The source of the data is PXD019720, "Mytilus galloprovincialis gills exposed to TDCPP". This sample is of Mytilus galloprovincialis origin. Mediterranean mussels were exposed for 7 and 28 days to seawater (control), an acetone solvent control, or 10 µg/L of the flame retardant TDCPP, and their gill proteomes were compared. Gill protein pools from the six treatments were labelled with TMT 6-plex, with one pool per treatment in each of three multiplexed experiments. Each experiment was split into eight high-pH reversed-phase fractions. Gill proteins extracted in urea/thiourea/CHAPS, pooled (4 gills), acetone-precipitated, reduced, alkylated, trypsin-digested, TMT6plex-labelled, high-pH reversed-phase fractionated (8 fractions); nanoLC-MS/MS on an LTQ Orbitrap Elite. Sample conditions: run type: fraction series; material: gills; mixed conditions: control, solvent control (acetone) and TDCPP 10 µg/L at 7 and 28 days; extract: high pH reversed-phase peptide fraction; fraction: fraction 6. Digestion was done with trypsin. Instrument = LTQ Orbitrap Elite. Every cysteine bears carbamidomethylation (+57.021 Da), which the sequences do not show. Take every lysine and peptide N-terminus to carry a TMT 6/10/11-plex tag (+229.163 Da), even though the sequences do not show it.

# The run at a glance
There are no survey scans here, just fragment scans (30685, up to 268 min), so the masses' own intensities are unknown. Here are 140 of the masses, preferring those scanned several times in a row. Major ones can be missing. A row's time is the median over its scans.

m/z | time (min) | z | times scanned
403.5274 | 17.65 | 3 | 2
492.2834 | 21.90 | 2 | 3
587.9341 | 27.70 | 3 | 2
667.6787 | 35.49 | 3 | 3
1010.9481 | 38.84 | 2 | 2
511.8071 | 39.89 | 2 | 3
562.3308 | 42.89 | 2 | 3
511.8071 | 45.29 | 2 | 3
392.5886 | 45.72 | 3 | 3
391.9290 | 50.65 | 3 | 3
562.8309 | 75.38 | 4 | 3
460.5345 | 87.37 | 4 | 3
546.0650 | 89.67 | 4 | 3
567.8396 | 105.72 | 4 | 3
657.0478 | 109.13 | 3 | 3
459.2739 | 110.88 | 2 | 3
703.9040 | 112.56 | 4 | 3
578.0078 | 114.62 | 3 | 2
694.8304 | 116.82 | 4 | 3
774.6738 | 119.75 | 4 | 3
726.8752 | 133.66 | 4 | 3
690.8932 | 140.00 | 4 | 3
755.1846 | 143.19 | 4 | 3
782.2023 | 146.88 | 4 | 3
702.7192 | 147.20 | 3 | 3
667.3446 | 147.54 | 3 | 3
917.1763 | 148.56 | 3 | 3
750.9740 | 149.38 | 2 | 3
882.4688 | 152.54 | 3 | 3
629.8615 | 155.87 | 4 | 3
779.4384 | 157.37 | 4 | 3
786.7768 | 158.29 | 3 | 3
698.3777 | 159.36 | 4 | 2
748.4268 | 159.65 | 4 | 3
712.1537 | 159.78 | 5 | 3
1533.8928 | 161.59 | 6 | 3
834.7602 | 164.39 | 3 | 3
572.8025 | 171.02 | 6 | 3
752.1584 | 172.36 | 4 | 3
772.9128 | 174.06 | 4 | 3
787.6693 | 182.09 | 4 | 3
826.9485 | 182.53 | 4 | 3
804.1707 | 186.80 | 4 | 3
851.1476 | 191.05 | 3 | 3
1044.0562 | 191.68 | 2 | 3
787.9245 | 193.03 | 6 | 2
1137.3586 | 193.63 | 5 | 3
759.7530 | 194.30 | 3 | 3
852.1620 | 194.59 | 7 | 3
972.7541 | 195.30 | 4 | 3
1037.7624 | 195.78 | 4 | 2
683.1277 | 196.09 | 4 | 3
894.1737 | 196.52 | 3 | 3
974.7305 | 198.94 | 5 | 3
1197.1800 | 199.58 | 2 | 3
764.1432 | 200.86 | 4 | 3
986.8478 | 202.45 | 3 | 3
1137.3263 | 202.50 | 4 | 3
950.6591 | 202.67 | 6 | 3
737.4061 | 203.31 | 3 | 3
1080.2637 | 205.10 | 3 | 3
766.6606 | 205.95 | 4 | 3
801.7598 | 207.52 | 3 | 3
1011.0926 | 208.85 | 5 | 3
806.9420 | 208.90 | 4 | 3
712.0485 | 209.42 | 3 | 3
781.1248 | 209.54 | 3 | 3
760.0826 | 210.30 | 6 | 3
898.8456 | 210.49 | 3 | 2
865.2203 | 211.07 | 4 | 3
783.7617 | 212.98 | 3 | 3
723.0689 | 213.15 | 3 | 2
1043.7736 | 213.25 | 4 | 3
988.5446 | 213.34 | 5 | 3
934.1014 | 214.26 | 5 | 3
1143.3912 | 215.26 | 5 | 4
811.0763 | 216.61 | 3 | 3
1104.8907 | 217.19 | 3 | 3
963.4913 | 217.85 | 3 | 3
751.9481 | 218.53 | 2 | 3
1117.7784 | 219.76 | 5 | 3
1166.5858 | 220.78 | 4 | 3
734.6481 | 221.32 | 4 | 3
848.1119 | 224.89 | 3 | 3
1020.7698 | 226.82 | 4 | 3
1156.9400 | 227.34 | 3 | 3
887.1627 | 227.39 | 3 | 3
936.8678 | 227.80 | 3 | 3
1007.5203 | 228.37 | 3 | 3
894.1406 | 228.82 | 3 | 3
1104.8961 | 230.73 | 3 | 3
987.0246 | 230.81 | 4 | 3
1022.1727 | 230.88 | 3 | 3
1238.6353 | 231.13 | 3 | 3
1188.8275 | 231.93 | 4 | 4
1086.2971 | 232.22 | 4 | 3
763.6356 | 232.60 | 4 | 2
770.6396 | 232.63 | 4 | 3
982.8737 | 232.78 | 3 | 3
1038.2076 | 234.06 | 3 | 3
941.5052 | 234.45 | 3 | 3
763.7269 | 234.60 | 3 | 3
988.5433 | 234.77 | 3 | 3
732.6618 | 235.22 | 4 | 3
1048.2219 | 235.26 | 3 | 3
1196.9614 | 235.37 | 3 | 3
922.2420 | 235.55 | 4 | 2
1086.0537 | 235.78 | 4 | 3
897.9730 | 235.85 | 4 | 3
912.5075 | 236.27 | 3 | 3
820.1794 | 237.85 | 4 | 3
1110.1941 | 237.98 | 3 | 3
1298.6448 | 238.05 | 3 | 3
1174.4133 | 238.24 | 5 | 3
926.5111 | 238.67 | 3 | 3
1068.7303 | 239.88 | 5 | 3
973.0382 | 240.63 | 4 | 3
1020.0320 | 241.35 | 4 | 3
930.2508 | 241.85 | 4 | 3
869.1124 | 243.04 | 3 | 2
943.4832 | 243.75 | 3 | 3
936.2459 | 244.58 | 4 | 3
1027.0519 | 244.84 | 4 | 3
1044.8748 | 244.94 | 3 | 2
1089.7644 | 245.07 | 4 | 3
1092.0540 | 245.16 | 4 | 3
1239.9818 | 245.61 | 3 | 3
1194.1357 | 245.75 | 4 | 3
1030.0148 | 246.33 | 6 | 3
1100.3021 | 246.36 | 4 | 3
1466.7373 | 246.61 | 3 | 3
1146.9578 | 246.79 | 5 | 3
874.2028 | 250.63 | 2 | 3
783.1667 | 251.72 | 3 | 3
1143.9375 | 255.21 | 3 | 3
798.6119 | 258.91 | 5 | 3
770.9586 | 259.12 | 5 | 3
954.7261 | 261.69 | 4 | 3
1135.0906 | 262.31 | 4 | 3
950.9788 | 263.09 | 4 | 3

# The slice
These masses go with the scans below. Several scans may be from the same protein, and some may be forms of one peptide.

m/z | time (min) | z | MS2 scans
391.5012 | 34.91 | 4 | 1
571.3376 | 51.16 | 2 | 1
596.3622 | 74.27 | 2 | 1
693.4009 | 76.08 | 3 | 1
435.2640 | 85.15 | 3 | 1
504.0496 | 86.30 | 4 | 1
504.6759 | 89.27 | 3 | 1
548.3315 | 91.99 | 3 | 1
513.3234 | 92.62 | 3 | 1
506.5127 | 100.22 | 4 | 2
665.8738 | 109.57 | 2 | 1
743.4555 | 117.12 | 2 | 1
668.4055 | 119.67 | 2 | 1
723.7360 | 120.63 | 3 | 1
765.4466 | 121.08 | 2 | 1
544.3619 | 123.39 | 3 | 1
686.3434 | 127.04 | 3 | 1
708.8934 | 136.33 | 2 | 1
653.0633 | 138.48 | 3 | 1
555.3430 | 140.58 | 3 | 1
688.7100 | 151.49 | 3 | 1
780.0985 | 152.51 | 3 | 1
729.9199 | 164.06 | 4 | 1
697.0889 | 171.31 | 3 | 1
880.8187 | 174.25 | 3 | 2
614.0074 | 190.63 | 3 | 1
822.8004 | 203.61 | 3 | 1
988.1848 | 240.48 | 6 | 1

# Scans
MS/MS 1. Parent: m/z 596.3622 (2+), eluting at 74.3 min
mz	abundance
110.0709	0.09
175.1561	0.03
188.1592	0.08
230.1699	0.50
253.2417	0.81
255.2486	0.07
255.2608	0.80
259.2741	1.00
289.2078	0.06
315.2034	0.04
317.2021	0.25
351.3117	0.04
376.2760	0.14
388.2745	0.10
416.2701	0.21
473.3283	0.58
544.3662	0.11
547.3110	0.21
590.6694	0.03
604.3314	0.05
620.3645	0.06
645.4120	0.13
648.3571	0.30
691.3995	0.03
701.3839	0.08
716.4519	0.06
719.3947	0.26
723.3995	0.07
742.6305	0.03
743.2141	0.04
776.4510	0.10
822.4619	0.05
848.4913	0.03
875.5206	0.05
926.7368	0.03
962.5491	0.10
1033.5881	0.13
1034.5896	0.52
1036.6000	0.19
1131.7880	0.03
Matched peaks:
  376.28 y1
  473.33 y2
  544.37 y3
  645.41 y4
  776.45 y5
  875.52 y6
  317.20 b1
  416.27 b2
  547.31 b3
  648.36 b4
  719.39 b5
  701.38 b5-H2O
  289.21 a1
  388.27 a2
  620.36 a4
  691.40 a5
  230.17 whole tag
Sequence: SVMTAPK
Estimated confidence: secure, 99%
Next best: none
Protein: Uncharacterized protein (MGAL_10B045587, A0A8B6D2K8)

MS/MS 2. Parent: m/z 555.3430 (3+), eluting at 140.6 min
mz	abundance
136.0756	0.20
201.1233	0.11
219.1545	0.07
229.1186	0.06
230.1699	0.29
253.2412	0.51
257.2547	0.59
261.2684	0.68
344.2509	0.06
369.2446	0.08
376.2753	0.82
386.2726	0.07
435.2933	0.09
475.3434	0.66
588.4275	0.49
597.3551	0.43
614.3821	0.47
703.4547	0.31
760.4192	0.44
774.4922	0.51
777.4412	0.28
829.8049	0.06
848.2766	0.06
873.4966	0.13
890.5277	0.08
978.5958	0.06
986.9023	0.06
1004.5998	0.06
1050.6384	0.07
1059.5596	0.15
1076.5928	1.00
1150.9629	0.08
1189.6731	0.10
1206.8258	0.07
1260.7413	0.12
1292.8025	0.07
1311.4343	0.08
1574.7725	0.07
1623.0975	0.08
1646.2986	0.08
Matched peaks:
  376.28 y1
  475.34 y2
  588.43 y3
  703.45 y4
  774.49 y5
  1050.64 y7
  386.27 b1
  614.38 b3
  777.44 b4
  890.53 b5
  1076.59 b7
  1189.67 b8
  1260.74 y9-H2O
  597.36 b3-NH3
  760.42 b4-NH3
  873.50 b5-NH3
  1059.56 b7-NH3
  201.12 int ID-CO
  229.12 int ID
  136.08 imm. Y
  230.17 whole tag
Sequence: RIDYIADLVK
Estimated confidence: secure, 99%
Next best: none
Protein: Prefoldin 6 subunit (AM593_07439, A0A3R5Q1M5)

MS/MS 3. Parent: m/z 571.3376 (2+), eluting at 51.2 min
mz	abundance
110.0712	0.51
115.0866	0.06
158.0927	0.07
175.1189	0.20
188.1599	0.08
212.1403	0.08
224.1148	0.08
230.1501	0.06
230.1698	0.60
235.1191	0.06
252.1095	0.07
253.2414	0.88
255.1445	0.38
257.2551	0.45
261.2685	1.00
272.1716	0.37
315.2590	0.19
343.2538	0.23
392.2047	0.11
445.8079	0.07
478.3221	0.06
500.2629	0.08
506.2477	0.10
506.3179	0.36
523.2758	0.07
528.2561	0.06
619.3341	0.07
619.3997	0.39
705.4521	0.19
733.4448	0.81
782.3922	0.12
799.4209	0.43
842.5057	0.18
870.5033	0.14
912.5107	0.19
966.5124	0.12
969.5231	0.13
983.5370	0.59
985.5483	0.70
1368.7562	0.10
Matched peaks:
  175.12 y1
  272.17 y2
  523.28 y4
  799.42 y6
  343.25 b1
  506.32 b2
  619.40 b3
  733.44 b4
  870.50 b5
  158.09 y1-NH3
  255.14 y2-NH3
  392.20 y3-NH3
  506.25 y4-NH3
  619.33 y5-NH3
  782.39 y6-NH3
  315.26 a1
  478.32 a2
  705.45 a4
  842.51 a5
  224.11 int NH-CO
  235.12 int HP
  252.11 int NH
  528.26 int YINH
  110.07 imm. H
  230.17 whole tag
Sequence: IYINHPR
Estimated confidence: secure, 99%
Next best: none
Protein: Putative C1q domain containing protein MgC1q11 (MgC1q11, F0V448)

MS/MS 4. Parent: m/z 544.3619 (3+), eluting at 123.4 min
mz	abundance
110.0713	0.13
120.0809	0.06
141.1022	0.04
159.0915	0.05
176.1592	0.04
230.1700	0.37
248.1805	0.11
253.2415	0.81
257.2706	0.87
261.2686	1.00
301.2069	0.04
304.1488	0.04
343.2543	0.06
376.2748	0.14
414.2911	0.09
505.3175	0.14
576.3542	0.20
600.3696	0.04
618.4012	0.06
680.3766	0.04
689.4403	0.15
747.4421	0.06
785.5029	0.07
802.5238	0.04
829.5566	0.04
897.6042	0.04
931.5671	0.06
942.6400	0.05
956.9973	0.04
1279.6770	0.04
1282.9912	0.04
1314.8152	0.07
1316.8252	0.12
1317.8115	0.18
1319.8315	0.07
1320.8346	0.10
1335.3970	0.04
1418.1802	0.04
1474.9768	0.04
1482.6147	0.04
Matched peaks:
  376.27 y1
  505.32 y2
  576.35 y3
  689.44 y4
  802.52 y5
  931.57 y6
  343.25 b1
  829.56 b3
  942.64 b4
  785.50 y5-NH3
  230.17 whole tag
Sequence: LKELIAEK
Estimated confidence: secure, 99%
Next best: none
Protein: Thioredoxin (MGAL_10B075704, A0A8B6HLR6)

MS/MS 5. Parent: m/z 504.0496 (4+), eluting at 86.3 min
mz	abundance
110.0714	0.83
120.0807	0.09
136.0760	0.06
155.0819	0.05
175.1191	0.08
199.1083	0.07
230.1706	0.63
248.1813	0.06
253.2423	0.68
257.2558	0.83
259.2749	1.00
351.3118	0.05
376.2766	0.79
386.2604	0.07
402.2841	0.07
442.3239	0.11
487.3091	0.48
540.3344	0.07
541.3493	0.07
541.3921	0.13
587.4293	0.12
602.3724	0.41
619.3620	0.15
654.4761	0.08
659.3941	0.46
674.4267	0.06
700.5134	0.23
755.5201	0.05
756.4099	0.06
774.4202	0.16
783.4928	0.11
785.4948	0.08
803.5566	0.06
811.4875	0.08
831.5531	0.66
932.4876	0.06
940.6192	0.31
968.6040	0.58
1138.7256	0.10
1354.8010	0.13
Matched peaks:
  376.28 y1
  602.37 y3
  659.39 y4
  774.42 y5
  932.49 y7
  587.43 b1
  700.51 b2
  831.55 b3
  541.35 b5++
  1138.73 b6
  1354.80 b8
  487.31 y2-H2O
  756.41 y5-H2O
  803.56 a3
  155.08 int GP
  110.07 imm. H
  230.17 whole tag
Sequence: KLMHLGTDGPEK
Estimated confidence: secure, 99%
Next best: none
Protein: Sulfide:quinone oxidoreductase, mitochondrial (MGAL_10B058865, A0A8B6HA03)
Further peaks fit a co-eluting peptide: VLVLTHNEK, 3+, precursor 504.32. Ions: b2 442.32, b3 541.39, y3 619.36, b4 654.48, b5 755.52

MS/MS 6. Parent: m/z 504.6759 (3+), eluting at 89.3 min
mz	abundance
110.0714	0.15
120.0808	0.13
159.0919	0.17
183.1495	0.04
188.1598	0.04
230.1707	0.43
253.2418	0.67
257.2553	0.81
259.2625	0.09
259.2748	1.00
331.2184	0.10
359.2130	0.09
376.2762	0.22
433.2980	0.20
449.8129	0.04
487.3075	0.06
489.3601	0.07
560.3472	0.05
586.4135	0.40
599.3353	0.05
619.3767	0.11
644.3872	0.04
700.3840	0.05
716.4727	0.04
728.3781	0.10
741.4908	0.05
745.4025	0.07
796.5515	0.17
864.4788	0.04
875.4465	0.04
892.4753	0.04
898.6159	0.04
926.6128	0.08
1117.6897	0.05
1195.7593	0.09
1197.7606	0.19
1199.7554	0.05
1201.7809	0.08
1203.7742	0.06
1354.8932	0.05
Matched peaks:
  376.28 y1
  489.36 y2
  586.41 y3
  796.55 y5
  359.21 b1
  716.47 b2
  926.61 b4
  331.22 a1
  898.62 a4
  230.17 whole tag
Sequence: EKPLPLK
Estimated confidence: secure, 99%
Next best: none
Protein: WD repeat-containing protein 54 beta-propeller domain-containing protein (MGAL_10B044631, A0A8B6HAV0)

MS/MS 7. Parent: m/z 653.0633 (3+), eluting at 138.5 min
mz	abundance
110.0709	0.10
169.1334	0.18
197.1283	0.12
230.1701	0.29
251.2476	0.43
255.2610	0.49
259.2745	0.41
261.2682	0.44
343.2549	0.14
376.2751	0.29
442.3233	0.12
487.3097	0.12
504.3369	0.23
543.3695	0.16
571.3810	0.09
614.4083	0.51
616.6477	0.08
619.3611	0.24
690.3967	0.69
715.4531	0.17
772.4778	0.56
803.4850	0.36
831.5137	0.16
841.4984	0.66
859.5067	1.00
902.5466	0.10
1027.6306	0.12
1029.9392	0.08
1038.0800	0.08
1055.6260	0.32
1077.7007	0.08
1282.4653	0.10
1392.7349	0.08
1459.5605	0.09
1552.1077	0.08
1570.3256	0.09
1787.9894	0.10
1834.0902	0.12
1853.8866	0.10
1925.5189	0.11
Matched peaks:
  376.28 y1
  504.34 y2
  619.36 y3
  690.40 y4
  803.49 y5
  902.55 y6
  343.25 b1
  442.32 b2
  543.37 b3
  614.41 b4
  715.45 b5
  772.48 b6
  859.51 b7
  1055.63 b9
  487.31 y2-NH3
  841.50 b7-H2O
  831.51 a7
  1027.63 a9
  169.13 int PV-CO
  197.13 int PV
  230.17 whole tag
Sequence: LVTATGSPVVLADQK
Estimated confidence: secure, 99%
Next best: none
Protein: FAS1 domain-containing protein (MGAL_10B041564, A0A8B6F6T7)

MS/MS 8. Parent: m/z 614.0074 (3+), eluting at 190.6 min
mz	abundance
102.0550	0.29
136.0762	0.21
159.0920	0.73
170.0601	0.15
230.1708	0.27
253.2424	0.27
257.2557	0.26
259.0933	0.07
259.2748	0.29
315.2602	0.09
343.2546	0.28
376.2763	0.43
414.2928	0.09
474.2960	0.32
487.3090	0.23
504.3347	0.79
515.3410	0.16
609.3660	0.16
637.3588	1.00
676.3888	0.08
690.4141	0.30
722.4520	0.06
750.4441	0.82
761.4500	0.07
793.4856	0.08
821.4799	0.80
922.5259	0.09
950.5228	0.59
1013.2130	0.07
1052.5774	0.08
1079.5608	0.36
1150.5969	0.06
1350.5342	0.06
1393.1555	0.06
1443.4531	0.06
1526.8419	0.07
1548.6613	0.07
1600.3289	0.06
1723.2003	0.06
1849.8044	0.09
Matched peaks:
  376.28 y1
  504.33 y2
  690.41 y3
  761.45 y4
  343.25 b1
  474.30 b2
  637.36 b3
  750.44 b4
  821.48 b5
  950.52 b6
  1079.56 b7
  1150.60 b8
  487.31 y2-NH3
  315.26 a1
  609.37 a3
  722.45 a4
  793.49 a5
  922.53 a6
  259.09 int EE
  102.06 imm. E
  136.08 imm. Y
  159.09 imm. W
  230.17 whole tag
Sequence: IMYLAEEAWQK
Estimated confidence: secure, 99%
Next best: none
Protein: Sulfide:quinone oxidoreductase, mitochondrial (MGAL_10B058865, A0A8B6HA03)

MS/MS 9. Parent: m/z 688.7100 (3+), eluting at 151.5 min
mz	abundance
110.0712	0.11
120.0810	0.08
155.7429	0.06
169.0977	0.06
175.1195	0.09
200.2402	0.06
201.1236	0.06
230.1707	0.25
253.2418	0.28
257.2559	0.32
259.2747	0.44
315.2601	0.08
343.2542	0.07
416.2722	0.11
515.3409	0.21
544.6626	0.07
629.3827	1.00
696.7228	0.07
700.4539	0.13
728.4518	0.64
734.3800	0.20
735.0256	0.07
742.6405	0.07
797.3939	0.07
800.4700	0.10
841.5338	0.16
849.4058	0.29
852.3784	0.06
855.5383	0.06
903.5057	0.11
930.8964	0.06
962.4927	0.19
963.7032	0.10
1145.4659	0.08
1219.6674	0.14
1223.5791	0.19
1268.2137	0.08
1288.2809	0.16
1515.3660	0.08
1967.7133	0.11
Matched peaks:
  175.12 y1
  734.38 y7
  849.41 y8
  962.49 y9
  1223.58 y12
  416.27 b2
  515.34 b3
  629.38 b4
  728.45 b5
  841.53 b6
  700.45 a5
  201.12 int IS
  230.17 whole tag
Sequence: SVVNVISSSLDGSTVTNR
Estimated confidence: secure, 99%
Next best: none
Protein: WD repeat-containing protein 54 beta-propeller domain-containing protein (MGAL_10B044631, A0A8B6HAV0)

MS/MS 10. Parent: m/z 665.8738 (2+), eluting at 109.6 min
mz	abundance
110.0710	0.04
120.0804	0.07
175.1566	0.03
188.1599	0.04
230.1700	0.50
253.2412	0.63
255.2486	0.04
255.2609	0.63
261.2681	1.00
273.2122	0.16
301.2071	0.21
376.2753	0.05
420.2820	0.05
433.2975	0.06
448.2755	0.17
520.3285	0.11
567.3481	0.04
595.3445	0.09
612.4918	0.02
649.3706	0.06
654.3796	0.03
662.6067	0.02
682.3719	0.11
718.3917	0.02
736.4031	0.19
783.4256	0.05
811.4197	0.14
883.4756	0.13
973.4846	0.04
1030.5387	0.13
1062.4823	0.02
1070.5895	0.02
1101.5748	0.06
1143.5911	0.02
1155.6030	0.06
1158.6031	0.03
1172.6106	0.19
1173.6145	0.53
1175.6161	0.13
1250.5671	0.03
Matched peaks:
  376.28 y1
  433.30 y2
  520.33 y3
  649.37 y4
  736.40 y5
  883.48 y6
  1030.54 y7
  301.21 b1
  448.28 b2
  595.34 b3
  682.37 b4
  811.42 b5
  718.39 y5-H2O
  273.21 a1
  420.28 a2
  567.35 a3
  654.38 a4
  783.43 a5
  120.08 imm. F
  230.17 whole tag
Sequence: AFFSESGK
Estimated confidence: secure, 99%
Next best: none
Protein: SHSP domain-containing protein (MGAL_10B055781, A0A8B6ETN9)

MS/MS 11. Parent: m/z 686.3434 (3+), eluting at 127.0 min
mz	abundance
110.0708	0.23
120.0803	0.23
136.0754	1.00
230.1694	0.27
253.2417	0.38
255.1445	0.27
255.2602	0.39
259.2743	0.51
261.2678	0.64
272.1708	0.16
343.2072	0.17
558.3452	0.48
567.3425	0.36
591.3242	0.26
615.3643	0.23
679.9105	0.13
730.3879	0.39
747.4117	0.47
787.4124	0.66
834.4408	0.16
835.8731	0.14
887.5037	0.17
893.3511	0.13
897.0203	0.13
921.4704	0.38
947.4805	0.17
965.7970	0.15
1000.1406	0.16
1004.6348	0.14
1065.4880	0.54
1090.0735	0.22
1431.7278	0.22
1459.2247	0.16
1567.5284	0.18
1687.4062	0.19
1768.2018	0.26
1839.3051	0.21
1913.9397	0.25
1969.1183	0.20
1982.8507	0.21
Matched peaks:
  272.17 y2
  343.21 y3
  591.32 y5
  747.41 y7
  834.44 y8
  921.47 y9
  558.35 b3
  615.36 b4
  730.39 b5
  787.41 b6
  1065.49 b8
  255.14 y2-NH3
  120.08 imm. F
  136.08 imm. Y
  230.17 whole tag
Sequence: TNIGDGYDASSGVFTAPR
Estimated confidence: secure, 99%
Next best: none
Protein: Putative C1q domain containing protein MgC1q11 (MgC1q11, F0V448)

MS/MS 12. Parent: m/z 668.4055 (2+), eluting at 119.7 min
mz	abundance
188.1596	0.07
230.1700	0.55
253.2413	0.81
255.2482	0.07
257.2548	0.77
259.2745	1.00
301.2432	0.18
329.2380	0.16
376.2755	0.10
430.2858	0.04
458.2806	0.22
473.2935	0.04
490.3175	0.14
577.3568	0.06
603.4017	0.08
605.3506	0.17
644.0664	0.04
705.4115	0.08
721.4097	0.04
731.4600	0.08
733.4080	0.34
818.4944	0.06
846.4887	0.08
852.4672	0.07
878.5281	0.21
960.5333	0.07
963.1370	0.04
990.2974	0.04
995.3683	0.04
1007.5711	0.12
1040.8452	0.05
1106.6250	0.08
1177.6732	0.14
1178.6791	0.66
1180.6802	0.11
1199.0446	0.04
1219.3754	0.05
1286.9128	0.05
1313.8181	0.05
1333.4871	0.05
Matched peaks:
  376.28 y1
  490.32 y2
  603.40 y3
  731.46 y4
  878.53 y5
  1007.57 y6
  329.24 b1
  458.28 b2
  605.35 b3
  733.41 b4
  846.49 b5
  960.53 b6
  473.29 y2-NH3
  301.24 a1
  430.29 a2
  577.36 a3
  705.41 a4
  818.49 a5
  230.17 whole tag
Sequence: VEFQINK
Estimated confidence: secure, 99%
Next best: none
Protein: Protein DEK (MGAL_10B037649, A0A8B6DCF7)

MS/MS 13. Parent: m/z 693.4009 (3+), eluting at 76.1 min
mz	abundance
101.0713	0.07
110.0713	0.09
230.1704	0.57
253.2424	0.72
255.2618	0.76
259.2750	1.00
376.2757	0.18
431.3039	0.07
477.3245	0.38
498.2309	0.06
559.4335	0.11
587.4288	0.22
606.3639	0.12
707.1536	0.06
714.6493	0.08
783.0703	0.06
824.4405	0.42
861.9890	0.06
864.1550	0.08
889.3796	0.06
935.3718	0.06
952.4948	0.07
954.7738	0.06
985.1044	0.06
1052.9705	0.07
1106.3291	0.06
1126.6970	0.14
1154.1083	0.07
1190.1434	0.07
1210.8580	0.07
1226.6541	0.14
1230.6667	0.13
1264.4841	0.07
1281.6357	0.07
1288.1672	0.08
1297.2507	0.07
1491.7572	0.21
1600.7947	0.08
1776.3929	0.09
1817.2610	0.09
Matched peaks:
  376.28 y1
  477.32 y2
  606.36 y3
  824.44 y5
  952.49 y6
  1281.64 y10
  1491.76 y12
  587.43 b1
  1126.70 b7
  559.43 a1
  101.07 imm. Q
  230.17 whole tag
Sequence: KPLSAGNQMSETK
Estimated confidence: secure, 99%
Next best: none
Protein: Uncharacterized protein (MGAL_10B045587, A0A8B6D2K8)

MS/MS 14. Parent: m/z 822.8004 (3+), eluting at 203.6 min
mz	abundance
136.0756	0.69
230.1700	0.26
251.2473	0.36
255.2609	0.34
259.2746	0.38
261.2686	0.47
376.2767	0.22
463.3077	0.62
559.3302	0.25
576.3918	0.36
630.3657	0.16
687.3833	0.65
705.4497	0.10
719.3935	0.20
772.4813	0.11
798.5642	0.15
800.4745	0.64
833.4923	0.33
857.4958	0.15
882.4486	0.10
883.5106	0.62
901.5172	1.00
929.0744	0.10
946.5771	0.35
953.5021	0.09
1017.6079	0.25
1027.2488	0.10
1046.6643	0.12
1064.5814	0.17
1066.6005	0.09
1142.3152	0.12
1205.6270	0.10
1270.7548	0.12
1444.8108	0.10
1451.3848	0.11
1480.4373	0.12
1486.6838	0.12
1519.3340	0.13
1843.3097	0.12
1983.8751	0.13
Matched peaks:
  376.28 y1
  463.31 y2
  576.39 y3
  833.49 y5
  946.58 y6
  1017.61 y7
  559.33 b3
  630.37 b4
  687.38 b5
  800.47 b6
  901.52 b7
  1064.58 b8
  883.51 b7-H2O
  772.48 a6
  136.08 imm. Y
  230.17 whole tag
Sequence: ITDAGLTYASQVAIEQLSK
Estimated confidence: secure, 99%
Next best: none
Protein: Lipopolysaccharide-binding protein (MGAL_10B017390, A0A8B6E9N0)

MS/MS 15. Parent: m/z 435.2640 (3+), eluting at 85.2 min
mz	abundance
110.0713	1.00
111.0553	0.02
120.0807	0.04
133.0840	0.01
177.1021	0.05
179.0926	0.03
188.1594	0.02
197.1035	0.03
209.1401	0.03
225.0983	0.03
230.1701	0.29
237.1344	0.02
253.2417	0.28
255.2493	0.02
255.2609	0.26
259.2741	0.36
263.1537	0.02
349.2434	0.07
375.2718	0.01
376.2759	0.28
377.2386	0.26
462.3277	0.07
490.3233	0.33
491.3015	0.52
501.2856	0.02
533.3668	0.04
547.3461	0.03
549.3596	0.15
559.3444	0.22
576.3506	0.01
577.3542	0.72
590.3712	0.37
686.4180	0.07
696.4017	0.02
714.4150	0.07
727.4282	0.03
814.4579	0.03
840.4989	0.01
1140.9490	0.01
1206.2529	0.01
Matched peaks:
  376.28 y1
  491.30 y2
  590.37 y3
  727.43 y4
  814.46 y5
  377.24 b1
  490.32 b2
  577.35 b3
  714.42 b4
  559.34 b3-H2O
  696.40 b4-H2O
  349.24 a1
  462.33 a2
  549.36 a3
  686.42 a4
  197.10 int SH-CO
  209.14 int HV-CO
  225.10 int SH
  237.13 int HV
  110.07 imm. H
  120.08 imm. F
  230.17 whole tag
Sequence: FLSHVDK
Estimated confidence: secure, 99%
Next best: none
Protein: thiopurine S-methyltransferase (MGAL_10B062599, A0A8B6DL36)

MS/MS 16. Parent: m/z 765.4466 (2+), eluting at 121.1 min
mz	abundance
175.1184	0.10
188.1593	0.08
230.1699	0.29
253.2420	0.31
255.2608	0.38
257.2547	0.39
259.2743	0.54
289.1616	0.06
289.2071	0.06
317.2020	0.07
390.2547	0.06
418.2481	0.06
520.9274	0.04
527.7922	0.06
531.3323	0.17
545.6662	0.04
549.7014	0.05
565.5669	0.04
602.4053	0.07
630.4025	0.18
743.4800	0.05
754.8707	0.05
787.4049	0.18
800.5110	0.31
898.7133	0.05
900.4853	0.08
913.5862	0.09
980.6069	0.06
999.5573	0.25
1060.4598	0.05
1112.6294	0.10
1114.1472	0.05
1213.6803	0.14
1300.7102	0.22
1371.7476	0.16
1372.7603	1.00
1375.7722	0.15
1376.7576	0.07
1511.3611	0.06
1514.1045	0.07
Matched peaks:
  175.12 y1
  289.16 y2
  787.40 y7
  900.49 y8
  999.56 y9
  1112.63 y10
  1213.68 y11
  317.20 b1
  418.25 b2
  531.33 b3
  630.40 b4
  743.48 b5
  800.51 b6
  913.59 b7
  289.21 a1
  390.25 a2
  602.41 a4
  230.17 whole tag
Sequence: STLVLGIAQENR
Estimated confidence: secure, 99%
Next best: none
Protein: FGFR1 oncogene partner 2 homolog (MGAL_10B082178, A0A8B6HID7)

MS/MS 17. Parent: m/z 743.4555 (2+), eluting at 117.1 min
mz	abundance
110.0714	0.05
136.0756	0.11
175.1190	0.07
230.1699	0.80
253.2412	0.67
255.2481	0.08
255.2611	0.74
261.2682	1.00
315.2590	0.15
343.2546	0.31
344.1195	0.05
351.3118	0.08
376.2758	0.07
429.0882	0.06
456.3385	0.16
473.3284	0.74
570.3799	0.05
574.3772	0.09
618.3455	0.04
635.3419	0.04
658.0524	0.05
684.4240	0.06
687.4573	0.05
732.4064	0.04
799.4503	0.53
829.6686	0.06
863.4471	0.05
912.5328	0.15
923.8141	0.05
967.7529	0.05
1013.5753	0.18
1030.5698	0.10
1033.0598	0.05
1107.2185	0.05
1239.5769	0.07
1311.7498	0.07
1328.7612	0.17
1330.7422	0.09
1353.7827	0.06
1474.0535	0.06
Matched peaks:
  376.28 y1
  473.33 y2
  574.38 y3
  687.46 y4
  1030.57 y7
  343.25 b1
  456.34 b2
  570.38 b3
  684.42 b4
  799.45 b5
  912.53 b6
  1013.58 b7
  315.26 a1
  344.12 int NND
  230.17 whole tag
Sequence: LINNDLTPK
Estimated confidence: secure, 99%
Next best: none
Protein: Uncharacterized protein (MGAL_10B076996, A0A8B6H1Z0)

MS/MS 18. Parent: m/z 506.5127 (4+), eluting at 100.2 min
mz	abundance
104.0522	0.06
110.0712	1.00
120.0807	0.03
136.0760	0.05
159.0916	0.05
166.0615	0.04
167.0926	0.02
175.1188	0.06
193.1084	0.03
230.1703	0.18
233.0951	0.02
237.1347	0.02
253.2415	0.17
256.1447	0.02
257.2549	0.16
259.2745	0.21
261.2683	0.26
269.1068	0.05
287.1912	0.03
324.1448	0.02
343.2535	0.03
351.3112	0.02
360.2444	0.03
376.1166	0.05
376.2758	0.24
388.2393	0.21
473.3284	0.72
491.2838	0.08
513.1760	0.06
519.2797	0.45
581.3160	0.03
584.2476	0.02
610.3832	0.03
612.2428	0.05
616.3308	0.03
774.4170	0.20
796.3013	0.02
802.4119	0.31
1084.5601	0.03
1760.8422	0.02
Matched peaks:
  376.28 y1
  473.33 y2
  610.38 y3
  1084.56 y7
  287.19 b1
  388.24 b2
  519.28 b3
  616.33 b4
  802.41 b5
  360.24 a2
  491.28 a3
  774.42 a5
  233.10 int TM
  237.13 int VH
  269.11 int HM
  324.14 int WH
  376.12 int MED
  513.18 int HMED
  104.05 imm. M
  110.07 imm. H
  159.09 imm. W
  230.17 whole tag
Sequence: GTMPWHMEDVHPK
Estimated confidence: secure, 99%
Next best: none
Protein: thiopurine S-methyltransferase (MGAL_10B062599, A0A8B6DL36)

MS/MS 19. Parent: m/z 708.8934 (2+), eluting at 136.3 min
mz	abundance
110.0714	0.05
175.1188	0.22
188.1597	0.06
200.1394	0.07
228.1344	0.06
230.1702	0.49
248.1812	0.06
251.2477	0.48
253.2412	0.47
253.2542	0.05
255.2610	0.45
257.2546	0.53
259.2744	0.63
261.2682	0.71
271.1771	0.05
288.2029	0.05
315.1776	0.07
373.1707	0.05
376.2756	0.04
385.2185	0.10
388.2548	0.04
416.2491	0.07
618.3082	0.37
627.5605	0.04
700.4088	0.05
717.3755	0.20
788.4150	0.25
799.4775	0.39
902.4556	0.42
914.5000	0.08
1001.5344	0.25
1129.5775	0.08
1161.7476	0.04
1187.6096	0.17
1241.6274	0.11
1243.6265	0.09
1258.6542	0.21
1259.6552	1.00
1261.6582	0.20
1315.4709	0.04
Matched peaks:
  175.12 y1
  288.20 y2
  700.41 y6
  799.48 y7
  914.50 y8
  1001.53 y9
  416.25 b1
  618.31 b3
  717.38 b4
  788.42 b5
  902.46 b6
  1129.58 b8
  271.18 y2-NH3
  385.22 y3-NH3
  388.25 a1
  373.17 int SDVA
  230.17 whole tag
Sequence: WSDVANINIR
Estimated confidence: secure, 99%
Next best: none
Protein: Matrix metalloproteinase-14 (Membrane-inserted) (MGAL_10B067316, A0A8B6FQS1)

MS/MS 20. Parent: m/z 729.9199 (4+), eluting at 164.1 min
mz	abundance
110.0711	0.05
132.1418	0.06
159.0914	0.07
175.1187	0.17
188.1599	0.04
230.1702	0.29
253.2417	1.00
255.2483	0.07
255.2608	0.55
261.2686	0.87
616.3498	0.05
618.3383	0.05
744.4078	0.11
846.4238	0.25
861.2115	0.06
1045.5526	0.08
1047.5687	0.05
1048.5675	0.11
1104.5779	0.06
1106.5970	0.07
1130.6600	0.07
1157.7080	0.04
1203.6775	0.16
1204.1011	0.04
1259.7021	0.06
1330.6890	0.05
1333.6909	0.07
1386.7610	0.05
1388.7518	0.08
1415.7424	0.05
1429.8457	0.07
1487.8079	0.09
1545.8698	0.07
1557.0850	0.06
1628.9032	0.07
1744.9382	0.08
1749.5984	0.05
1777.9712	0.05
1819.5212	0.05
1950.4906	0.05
Matched peaks:
  175.12 y1
  618.34 y5
  846.42 y7
  1203.68 y8
  1429.85 y10
  1130.66 b5
  1259.70 b6
  1487.81 b8
  744.41 b8++
  159.09 imm. W
  230.17 whole tag
Sequence: KDEWLELDLIKNNNMVVR
Estimated confidence: probable, 90%
Next best: none
Protein: Putative C1q domain containing protein MgC1q11 (MgC1q11, F0V448)

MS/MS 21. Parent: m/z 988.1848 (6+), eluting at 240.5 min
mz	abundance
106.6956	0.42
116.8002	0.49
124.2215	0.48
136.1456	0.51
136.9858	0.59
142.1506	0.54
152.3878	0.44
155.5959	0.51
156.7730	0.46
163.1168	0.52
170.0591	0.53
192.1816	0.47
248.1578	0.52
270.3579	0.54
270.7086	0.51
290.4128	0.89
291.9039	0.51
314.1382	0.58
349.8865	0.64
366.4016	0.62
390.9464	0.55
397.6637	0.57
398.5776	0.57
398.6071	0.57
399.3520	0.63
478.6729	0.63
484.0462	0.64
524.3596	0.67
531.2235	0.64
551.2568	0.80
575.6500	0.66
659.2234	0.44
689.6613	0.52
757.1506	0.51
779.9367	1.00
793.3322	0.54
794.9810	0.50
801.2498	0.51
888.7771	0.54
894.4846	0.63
Matched peaks: nothing assigned
Sequence: unassigned

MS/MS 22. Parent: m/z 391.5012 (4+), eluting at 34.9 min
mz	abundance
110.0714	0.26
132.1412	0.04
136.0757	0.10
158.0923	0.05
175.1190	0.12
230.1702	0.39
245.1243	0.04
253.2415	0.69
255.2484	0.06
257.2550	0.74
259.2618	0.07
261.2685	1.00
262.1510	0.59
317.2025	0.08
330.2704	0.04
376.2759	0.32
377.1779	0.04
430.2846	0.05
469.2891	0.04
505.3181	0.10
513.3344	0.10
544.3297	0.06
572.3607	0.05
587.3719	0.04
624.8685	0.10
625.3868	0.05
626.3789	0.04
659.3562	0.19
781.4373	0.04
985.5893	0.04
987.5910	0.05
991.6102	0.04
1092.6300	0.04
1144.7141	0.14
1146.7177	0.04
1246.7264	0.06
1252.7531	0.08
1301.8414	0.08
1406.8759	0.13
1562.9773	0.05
Matched peaks:
  175.12 y1
  262.15 y2
  377.18 y3
  1301.84 b5
  158.09 y1-NH3
  245.12 y2-NH3
  1562.98 precursor
  230.17 whole tag
Sequence: KKLEDSR
Estimated confidence: favoured, 75%
Next best: none
Protein: Septin (MGAL_10B044968, A0A8B6BFN0), if the peptide is right

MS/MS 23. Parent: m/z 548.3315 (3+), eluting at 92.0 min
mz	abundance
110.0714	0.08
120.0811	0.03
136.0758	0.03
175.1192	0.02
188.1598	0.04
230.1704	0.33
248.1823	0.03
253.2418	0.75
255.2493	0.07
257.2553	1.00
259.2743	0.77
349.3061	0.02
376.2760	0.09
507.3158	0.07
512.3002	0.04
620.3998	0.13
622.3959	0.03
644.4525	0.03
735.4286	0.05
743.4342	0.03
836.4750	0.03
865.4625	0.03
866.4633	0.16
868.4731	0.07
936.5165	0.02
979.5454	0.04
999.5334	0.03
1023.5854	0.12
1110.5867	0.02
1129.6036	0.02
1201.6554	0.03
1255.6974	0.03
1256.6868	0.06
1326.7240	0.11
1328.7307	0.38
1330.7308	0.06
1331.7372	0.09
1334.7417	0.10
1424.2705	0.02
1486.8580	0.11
Matched peaks:
  376.28 y1
  507.32 y2
  620.40 y3
  735.43 y4
  836.48 y5
  999.53 y6
  644.45 b2
  1023.59 b5
  512.30 b5++
  136.08 imm. Y
  230.17 whole tag
Sequence: GKYTDIMK
Estimated confidence: probable, 90%
Next best: none
Protein: a variant or close relative of thiopurine S-methyltransferase (MGAL_10B062599, A0A8B6DL36)

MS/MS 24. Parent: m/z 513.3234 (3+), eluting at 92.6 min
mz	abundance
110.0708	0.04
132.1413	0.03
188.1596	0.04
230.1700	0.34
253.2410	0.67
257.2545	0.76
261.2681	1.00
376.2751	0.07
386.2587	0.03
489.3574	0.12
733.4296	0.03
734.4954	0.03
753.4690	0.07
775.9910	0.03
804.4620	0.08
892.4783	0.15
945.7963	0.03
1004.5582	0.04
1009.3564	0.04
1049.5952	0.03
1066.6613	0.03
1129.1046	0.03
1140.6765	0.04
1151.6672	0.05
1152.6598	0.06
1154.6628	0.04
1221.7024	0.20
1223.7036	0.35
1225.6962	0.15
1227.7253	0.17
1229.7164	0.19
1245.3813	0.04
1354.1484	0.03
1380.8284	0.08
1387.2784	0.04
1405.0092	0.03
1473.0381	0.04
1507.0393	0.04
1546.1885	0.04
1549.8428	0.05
Matched peaks:
  376.28 y1
  489.36 y2
  733.43 y4
  804.46 y5
  734.50 b2
  1049.60 b5
  230.17 whole tag
Sequence: FKAEDLK
Estimated confidence: favoured, 65%
Next best: none
Protein: Protein DEK (MGAL_10B037649, A0A8B6DCF7), if the peptide is right

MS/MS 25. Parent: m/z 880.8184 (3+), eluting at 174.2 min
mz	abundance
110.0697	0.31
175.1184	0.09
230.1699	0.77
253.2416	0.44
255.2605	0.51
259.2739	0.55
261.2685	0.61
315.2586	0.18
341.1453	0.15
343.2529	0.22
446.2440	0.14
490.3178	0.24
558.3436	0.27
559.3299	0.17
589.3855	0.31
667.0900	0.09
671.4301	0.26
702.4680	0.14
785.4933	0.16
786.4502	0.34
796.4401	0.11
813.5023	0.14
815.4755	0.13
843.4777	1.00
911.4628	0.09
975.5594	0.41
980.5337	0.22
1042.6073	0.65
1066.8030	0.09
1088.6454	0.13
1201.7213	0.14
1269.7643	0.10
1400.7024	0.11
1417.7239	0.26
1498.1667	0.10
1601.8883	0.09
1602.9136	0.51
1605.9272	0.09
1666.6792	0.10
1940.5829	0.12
Matched peaks:
  490.32 y2
  589.39 y3
  702.47 y4
  1042.61 y7
  558.34 b3
  671.43 b4
  786.45 b5
  843.48 b6
  980.53 b7
  813.50 y5-NH3
  815.48 a6
  341.15 int PDQ
  110.07 imm. H
  230.17 whole tag
Sequence: TLNLN[Deamidated]GHVGFDSLPDQLVNK
Estimated confidence: probable, 90%
Next best: none
Protein: Septin (MGAL_10B044968, A0A8B6BFN0)

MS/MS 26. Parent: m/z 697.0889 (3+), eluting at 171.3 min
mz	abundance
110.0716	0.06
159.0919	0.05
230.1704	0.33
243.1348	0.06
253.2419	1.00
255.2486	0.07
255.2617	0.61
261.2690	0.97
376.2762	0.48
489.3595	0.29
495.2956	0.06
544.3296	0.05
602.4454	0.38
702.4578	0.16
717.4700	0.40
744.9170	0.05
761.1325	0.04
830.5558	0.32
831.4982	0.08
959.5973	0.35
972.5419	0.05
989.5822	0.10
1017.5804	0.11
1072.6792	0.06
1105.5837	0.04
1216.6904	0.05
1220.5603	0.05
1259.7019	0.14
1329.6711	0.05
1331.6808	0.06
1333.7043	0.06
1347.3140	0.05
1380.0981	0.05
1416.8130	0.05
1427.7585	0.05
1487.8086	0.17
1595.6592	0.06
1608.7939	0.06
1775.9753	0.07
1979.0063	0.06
Relative to scan 20, the neutral mass is about 827.41 Da lighter. The peaks in common include scan 20's b6 and b8. Shifted by that mass: that scan's y8 to 376.28 (y1 here), y10 to 602.45 (y3 here).
Matched peaks:
  376.28 y1
  489.36 y2
  602.45 y3
  717.47 y4
  830.56 y5
  959.60 y6
  1072.68 y7
  702.46 b2
  831.50 b3
  1017.58 b4
  1259.70 b6
  1487.81 b8
  989.58 a4
  243.13 int LE
  159.09 imm. W
  230.17 whole tag
Sequence: KDEWLELDLIK
Estimated confidence: secure, 99%
Next best: none
Protein: Putative C1q domain containing protein MgC1q11 (MgC1q11, F0V448)

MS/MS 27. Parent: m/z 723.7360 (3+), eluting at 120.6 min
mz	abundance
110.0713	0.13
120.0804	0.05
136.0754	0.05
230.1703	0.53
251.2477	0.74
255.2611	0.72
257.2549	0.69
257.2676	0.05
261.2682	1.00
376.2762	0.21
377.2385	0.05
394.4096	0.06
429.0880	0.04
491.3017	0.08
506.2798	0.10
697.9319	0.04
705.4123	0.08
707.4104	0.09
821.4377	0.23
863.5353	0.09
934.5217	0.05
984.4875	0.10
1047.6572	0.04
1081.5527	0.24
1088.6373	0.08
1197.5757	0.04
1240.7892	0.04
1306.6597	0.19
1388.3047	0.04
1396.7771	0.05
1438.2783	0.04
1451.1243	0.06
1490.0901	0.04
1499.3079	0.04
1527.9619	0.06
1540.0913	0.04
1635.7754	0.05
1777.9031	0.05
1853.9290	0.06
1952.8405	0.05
Matched peaks:
  376.28 y1
  491.30 y2
  821.44 y5
  984.49 y6
  1081.55 y7
  1306.66 y9
  377.24 b1
  506.28 b2
  863.54 b3
  1088.64 b5
  120.08 imm. F
  136.08 imm. Y
  230.17 whole tag
Sequence: FEKPQPYGSWDK
Estimated confidence: secure, 99%
Next best: none
Protein: Carboxylesterase type B domain-containing protein (MGAL_10B044172, A0A8B6DLY9)

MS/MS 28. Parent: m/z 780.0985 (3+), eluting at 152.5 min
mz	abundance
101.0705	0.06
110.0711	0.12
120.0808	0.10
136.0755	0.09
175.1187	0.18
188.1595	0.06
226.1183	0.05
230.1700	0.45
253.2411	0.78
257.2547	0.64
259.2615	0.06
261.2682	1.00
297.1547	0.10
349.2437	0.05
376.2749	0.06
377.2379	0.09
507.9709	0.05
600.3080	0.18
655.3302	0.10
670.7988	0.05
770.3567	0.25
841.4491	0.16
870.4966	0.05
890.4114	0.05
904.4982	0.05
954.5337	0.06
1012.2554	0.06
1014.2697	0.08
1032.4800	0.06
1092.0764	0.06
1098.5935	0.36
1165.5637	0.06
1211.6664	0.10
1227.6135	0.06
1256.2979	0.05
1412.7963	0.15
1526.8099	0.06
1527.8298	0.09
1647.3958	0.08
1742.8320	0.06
Matched peaks:
  175.12 y1
  600.31 y5
  841.45 y7
  954.53 y8
  1098.59 y10
  1211.67 y11
  377.24 b1
  655.33 b3
  770.36 b4
  349.24 a1
  297.15 int QPA
  101.07 imm. Q
  120.08 imm. F
  136.08 imm. Y
  230.17 whole tag
Sequence: FYDDKLSGILQPAQER
Estimated confidence: secure, 99%
Next best: none
Protein: Tensin (MGAL_10B015864, A0A8B6H8R7)

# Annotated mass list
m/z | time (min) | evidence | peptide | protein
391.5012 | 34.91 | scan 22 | KKLEDSR (uncertain) | Septin (A0A8B6BFN0), if the peptide is right
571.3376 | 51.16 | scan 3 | IYINHPR | MgC1q11
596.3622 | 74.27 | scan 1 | SVMTAPK | Uncharacterized protein (A0A8B6D2K8)
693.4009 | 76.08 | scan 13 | KPLSAGNQMSETK | Uncharacterized protein (A0A8B6D2K8)
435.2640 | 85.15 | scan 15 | FLSHVDK | thiopurine S-methyltransferase (A0A8B6DL36)
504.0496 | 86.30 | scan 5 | KLMHLGTDGPEK | Sulfide:quinone oxidoreductase, mitochondrial (A0A8B6HA03)
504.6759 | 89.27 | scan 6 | EKPLPLK | WD repeat-containing protein 54 beta-propeller domain-containing protein (A0A8B6HAV0)
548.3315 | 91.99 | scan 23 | GKYTDIMK | a variant or close relative of thiopurine S-methyltransferase (A0A8B6DL36)
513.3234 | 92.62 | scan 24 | FKAEDLK (uncertain) | Protein DEK (A0A8B6DCF7), if the peptide is right
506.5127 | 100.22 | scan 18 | GTMPWHMEDVHPK | thiopurine S-methyltransferase (A0A8B6DL36)
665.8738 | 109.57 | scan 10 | AFFSESGK | SHSP domain-containing protein (A0A8B6ETN9)
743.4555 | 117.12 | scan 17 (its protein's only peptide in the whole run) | LINNDLTPK | Uncharacterized protein (A0A8B6H1Z0) (rests on one peptide)
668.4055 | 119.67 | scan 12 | VEFQINK | Protein DEK (A0A8B6DCF7)
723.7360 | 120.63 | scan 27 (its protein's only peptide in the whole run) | FEKPQPYGSWDK | Carboxylesterase type B domain-containing protein (A0A8B6DLY9) (rests on one peptide)
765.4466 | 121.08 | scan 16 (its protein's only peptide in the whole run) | STLVLGIAQENR | FGFR1 oncogene partner 2 homolog (A0A8B6HID7) (rests on one peptide)
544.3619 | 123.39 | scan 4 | LKELIAEK | Thioredoxin (A0A8B6HLR6)
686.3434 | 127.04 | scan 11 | TNIGDGYDASSGVFTAPR | MgC1q11
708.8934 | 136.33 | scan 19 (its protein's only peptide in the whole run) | WSDVANINIR | Matrix metalloproteinase-14 (Membrane-inserted) (A0A8B6FQS1) (rests on one peptide)
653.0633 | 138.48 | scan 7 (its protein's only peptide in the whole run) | LVTATGSPVVLADQK | FAS1 domain-containing protein (A0A8B6F6T7) (rests on one peptide)
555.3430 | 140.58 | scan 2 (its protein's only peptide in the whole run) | RIDYIADLVK | Prefoldin 6 subunit (A0A3R5Q1M5) (rests on one peptide)
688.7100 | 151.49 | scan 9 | SVVNVISSSLDGSTVTNR | WD repeat-containing protein 54 beta-propeller domain-containing protein (A0A8B6HAV0)
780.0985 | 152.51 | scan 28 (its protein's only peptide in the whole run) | FYDDKLSGILQPAQER | Tensin (A0A8B6H8R7) (rests on one peptide)
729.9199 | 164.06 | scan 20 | KDEWLELDLIKNNNMVVR | MgC1q11
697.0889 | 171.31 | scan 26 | KDEWLELDLIK | MgC1q11
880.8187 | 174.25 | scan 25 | TLNLN[Deamidated]GHVGFDSLPDQLVNK | Septin (A0A8B6BFN0)
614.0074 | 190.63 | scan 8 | IMYLAEEAWQK | Sulfide:quinone oxidoreductase, mitochondrial (A0A8B6HA03)
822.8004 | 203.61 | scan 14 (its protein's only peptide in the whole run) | ITDAGLTYASQVAIEQLSK | Lipopolysaccharide-binding protein (A0A8B6E9N0) (rests on one peptide)
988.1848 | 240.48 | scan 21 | unknown | -

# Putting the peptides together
- Scans 1 and 13: 2 peptides of Uncharacterized protein (MGAL_10B045587, A0A8B6D2K8). These scans cover residues 108-120 and 311-317 of its 334 residues.
- Scans 3, 11, 20 and 26: 4 peptides of Putative C1q domain containing protein MgC1q11 (MgC1q11, F0V448). These scans cover residues 81-98, 113-130 and 155-161 of its 179 residues.
- Scans 5 and 8: 2 peptides of Sulfide:quinone oxidoreductase, mitochondrial (MGAL_10B058865, A0A8B6HA03). These scans cover residues 195-205 and 430-441 of its 446 residues.
- Scans 6 and 9: 2 peptides of WD repeat-containing protein 54 beta-propeller domain-containing protein (MGAL_10B044631, A0A8B6HAV0). These scans cover residues 5-11 and 40-57 of its 331 residues.
- Scans 15, 18 and 23: 3 peptides of thiopurine S-methyltransferase (MGAL_10B062599, A0A8B6DL36) or of its close relatives.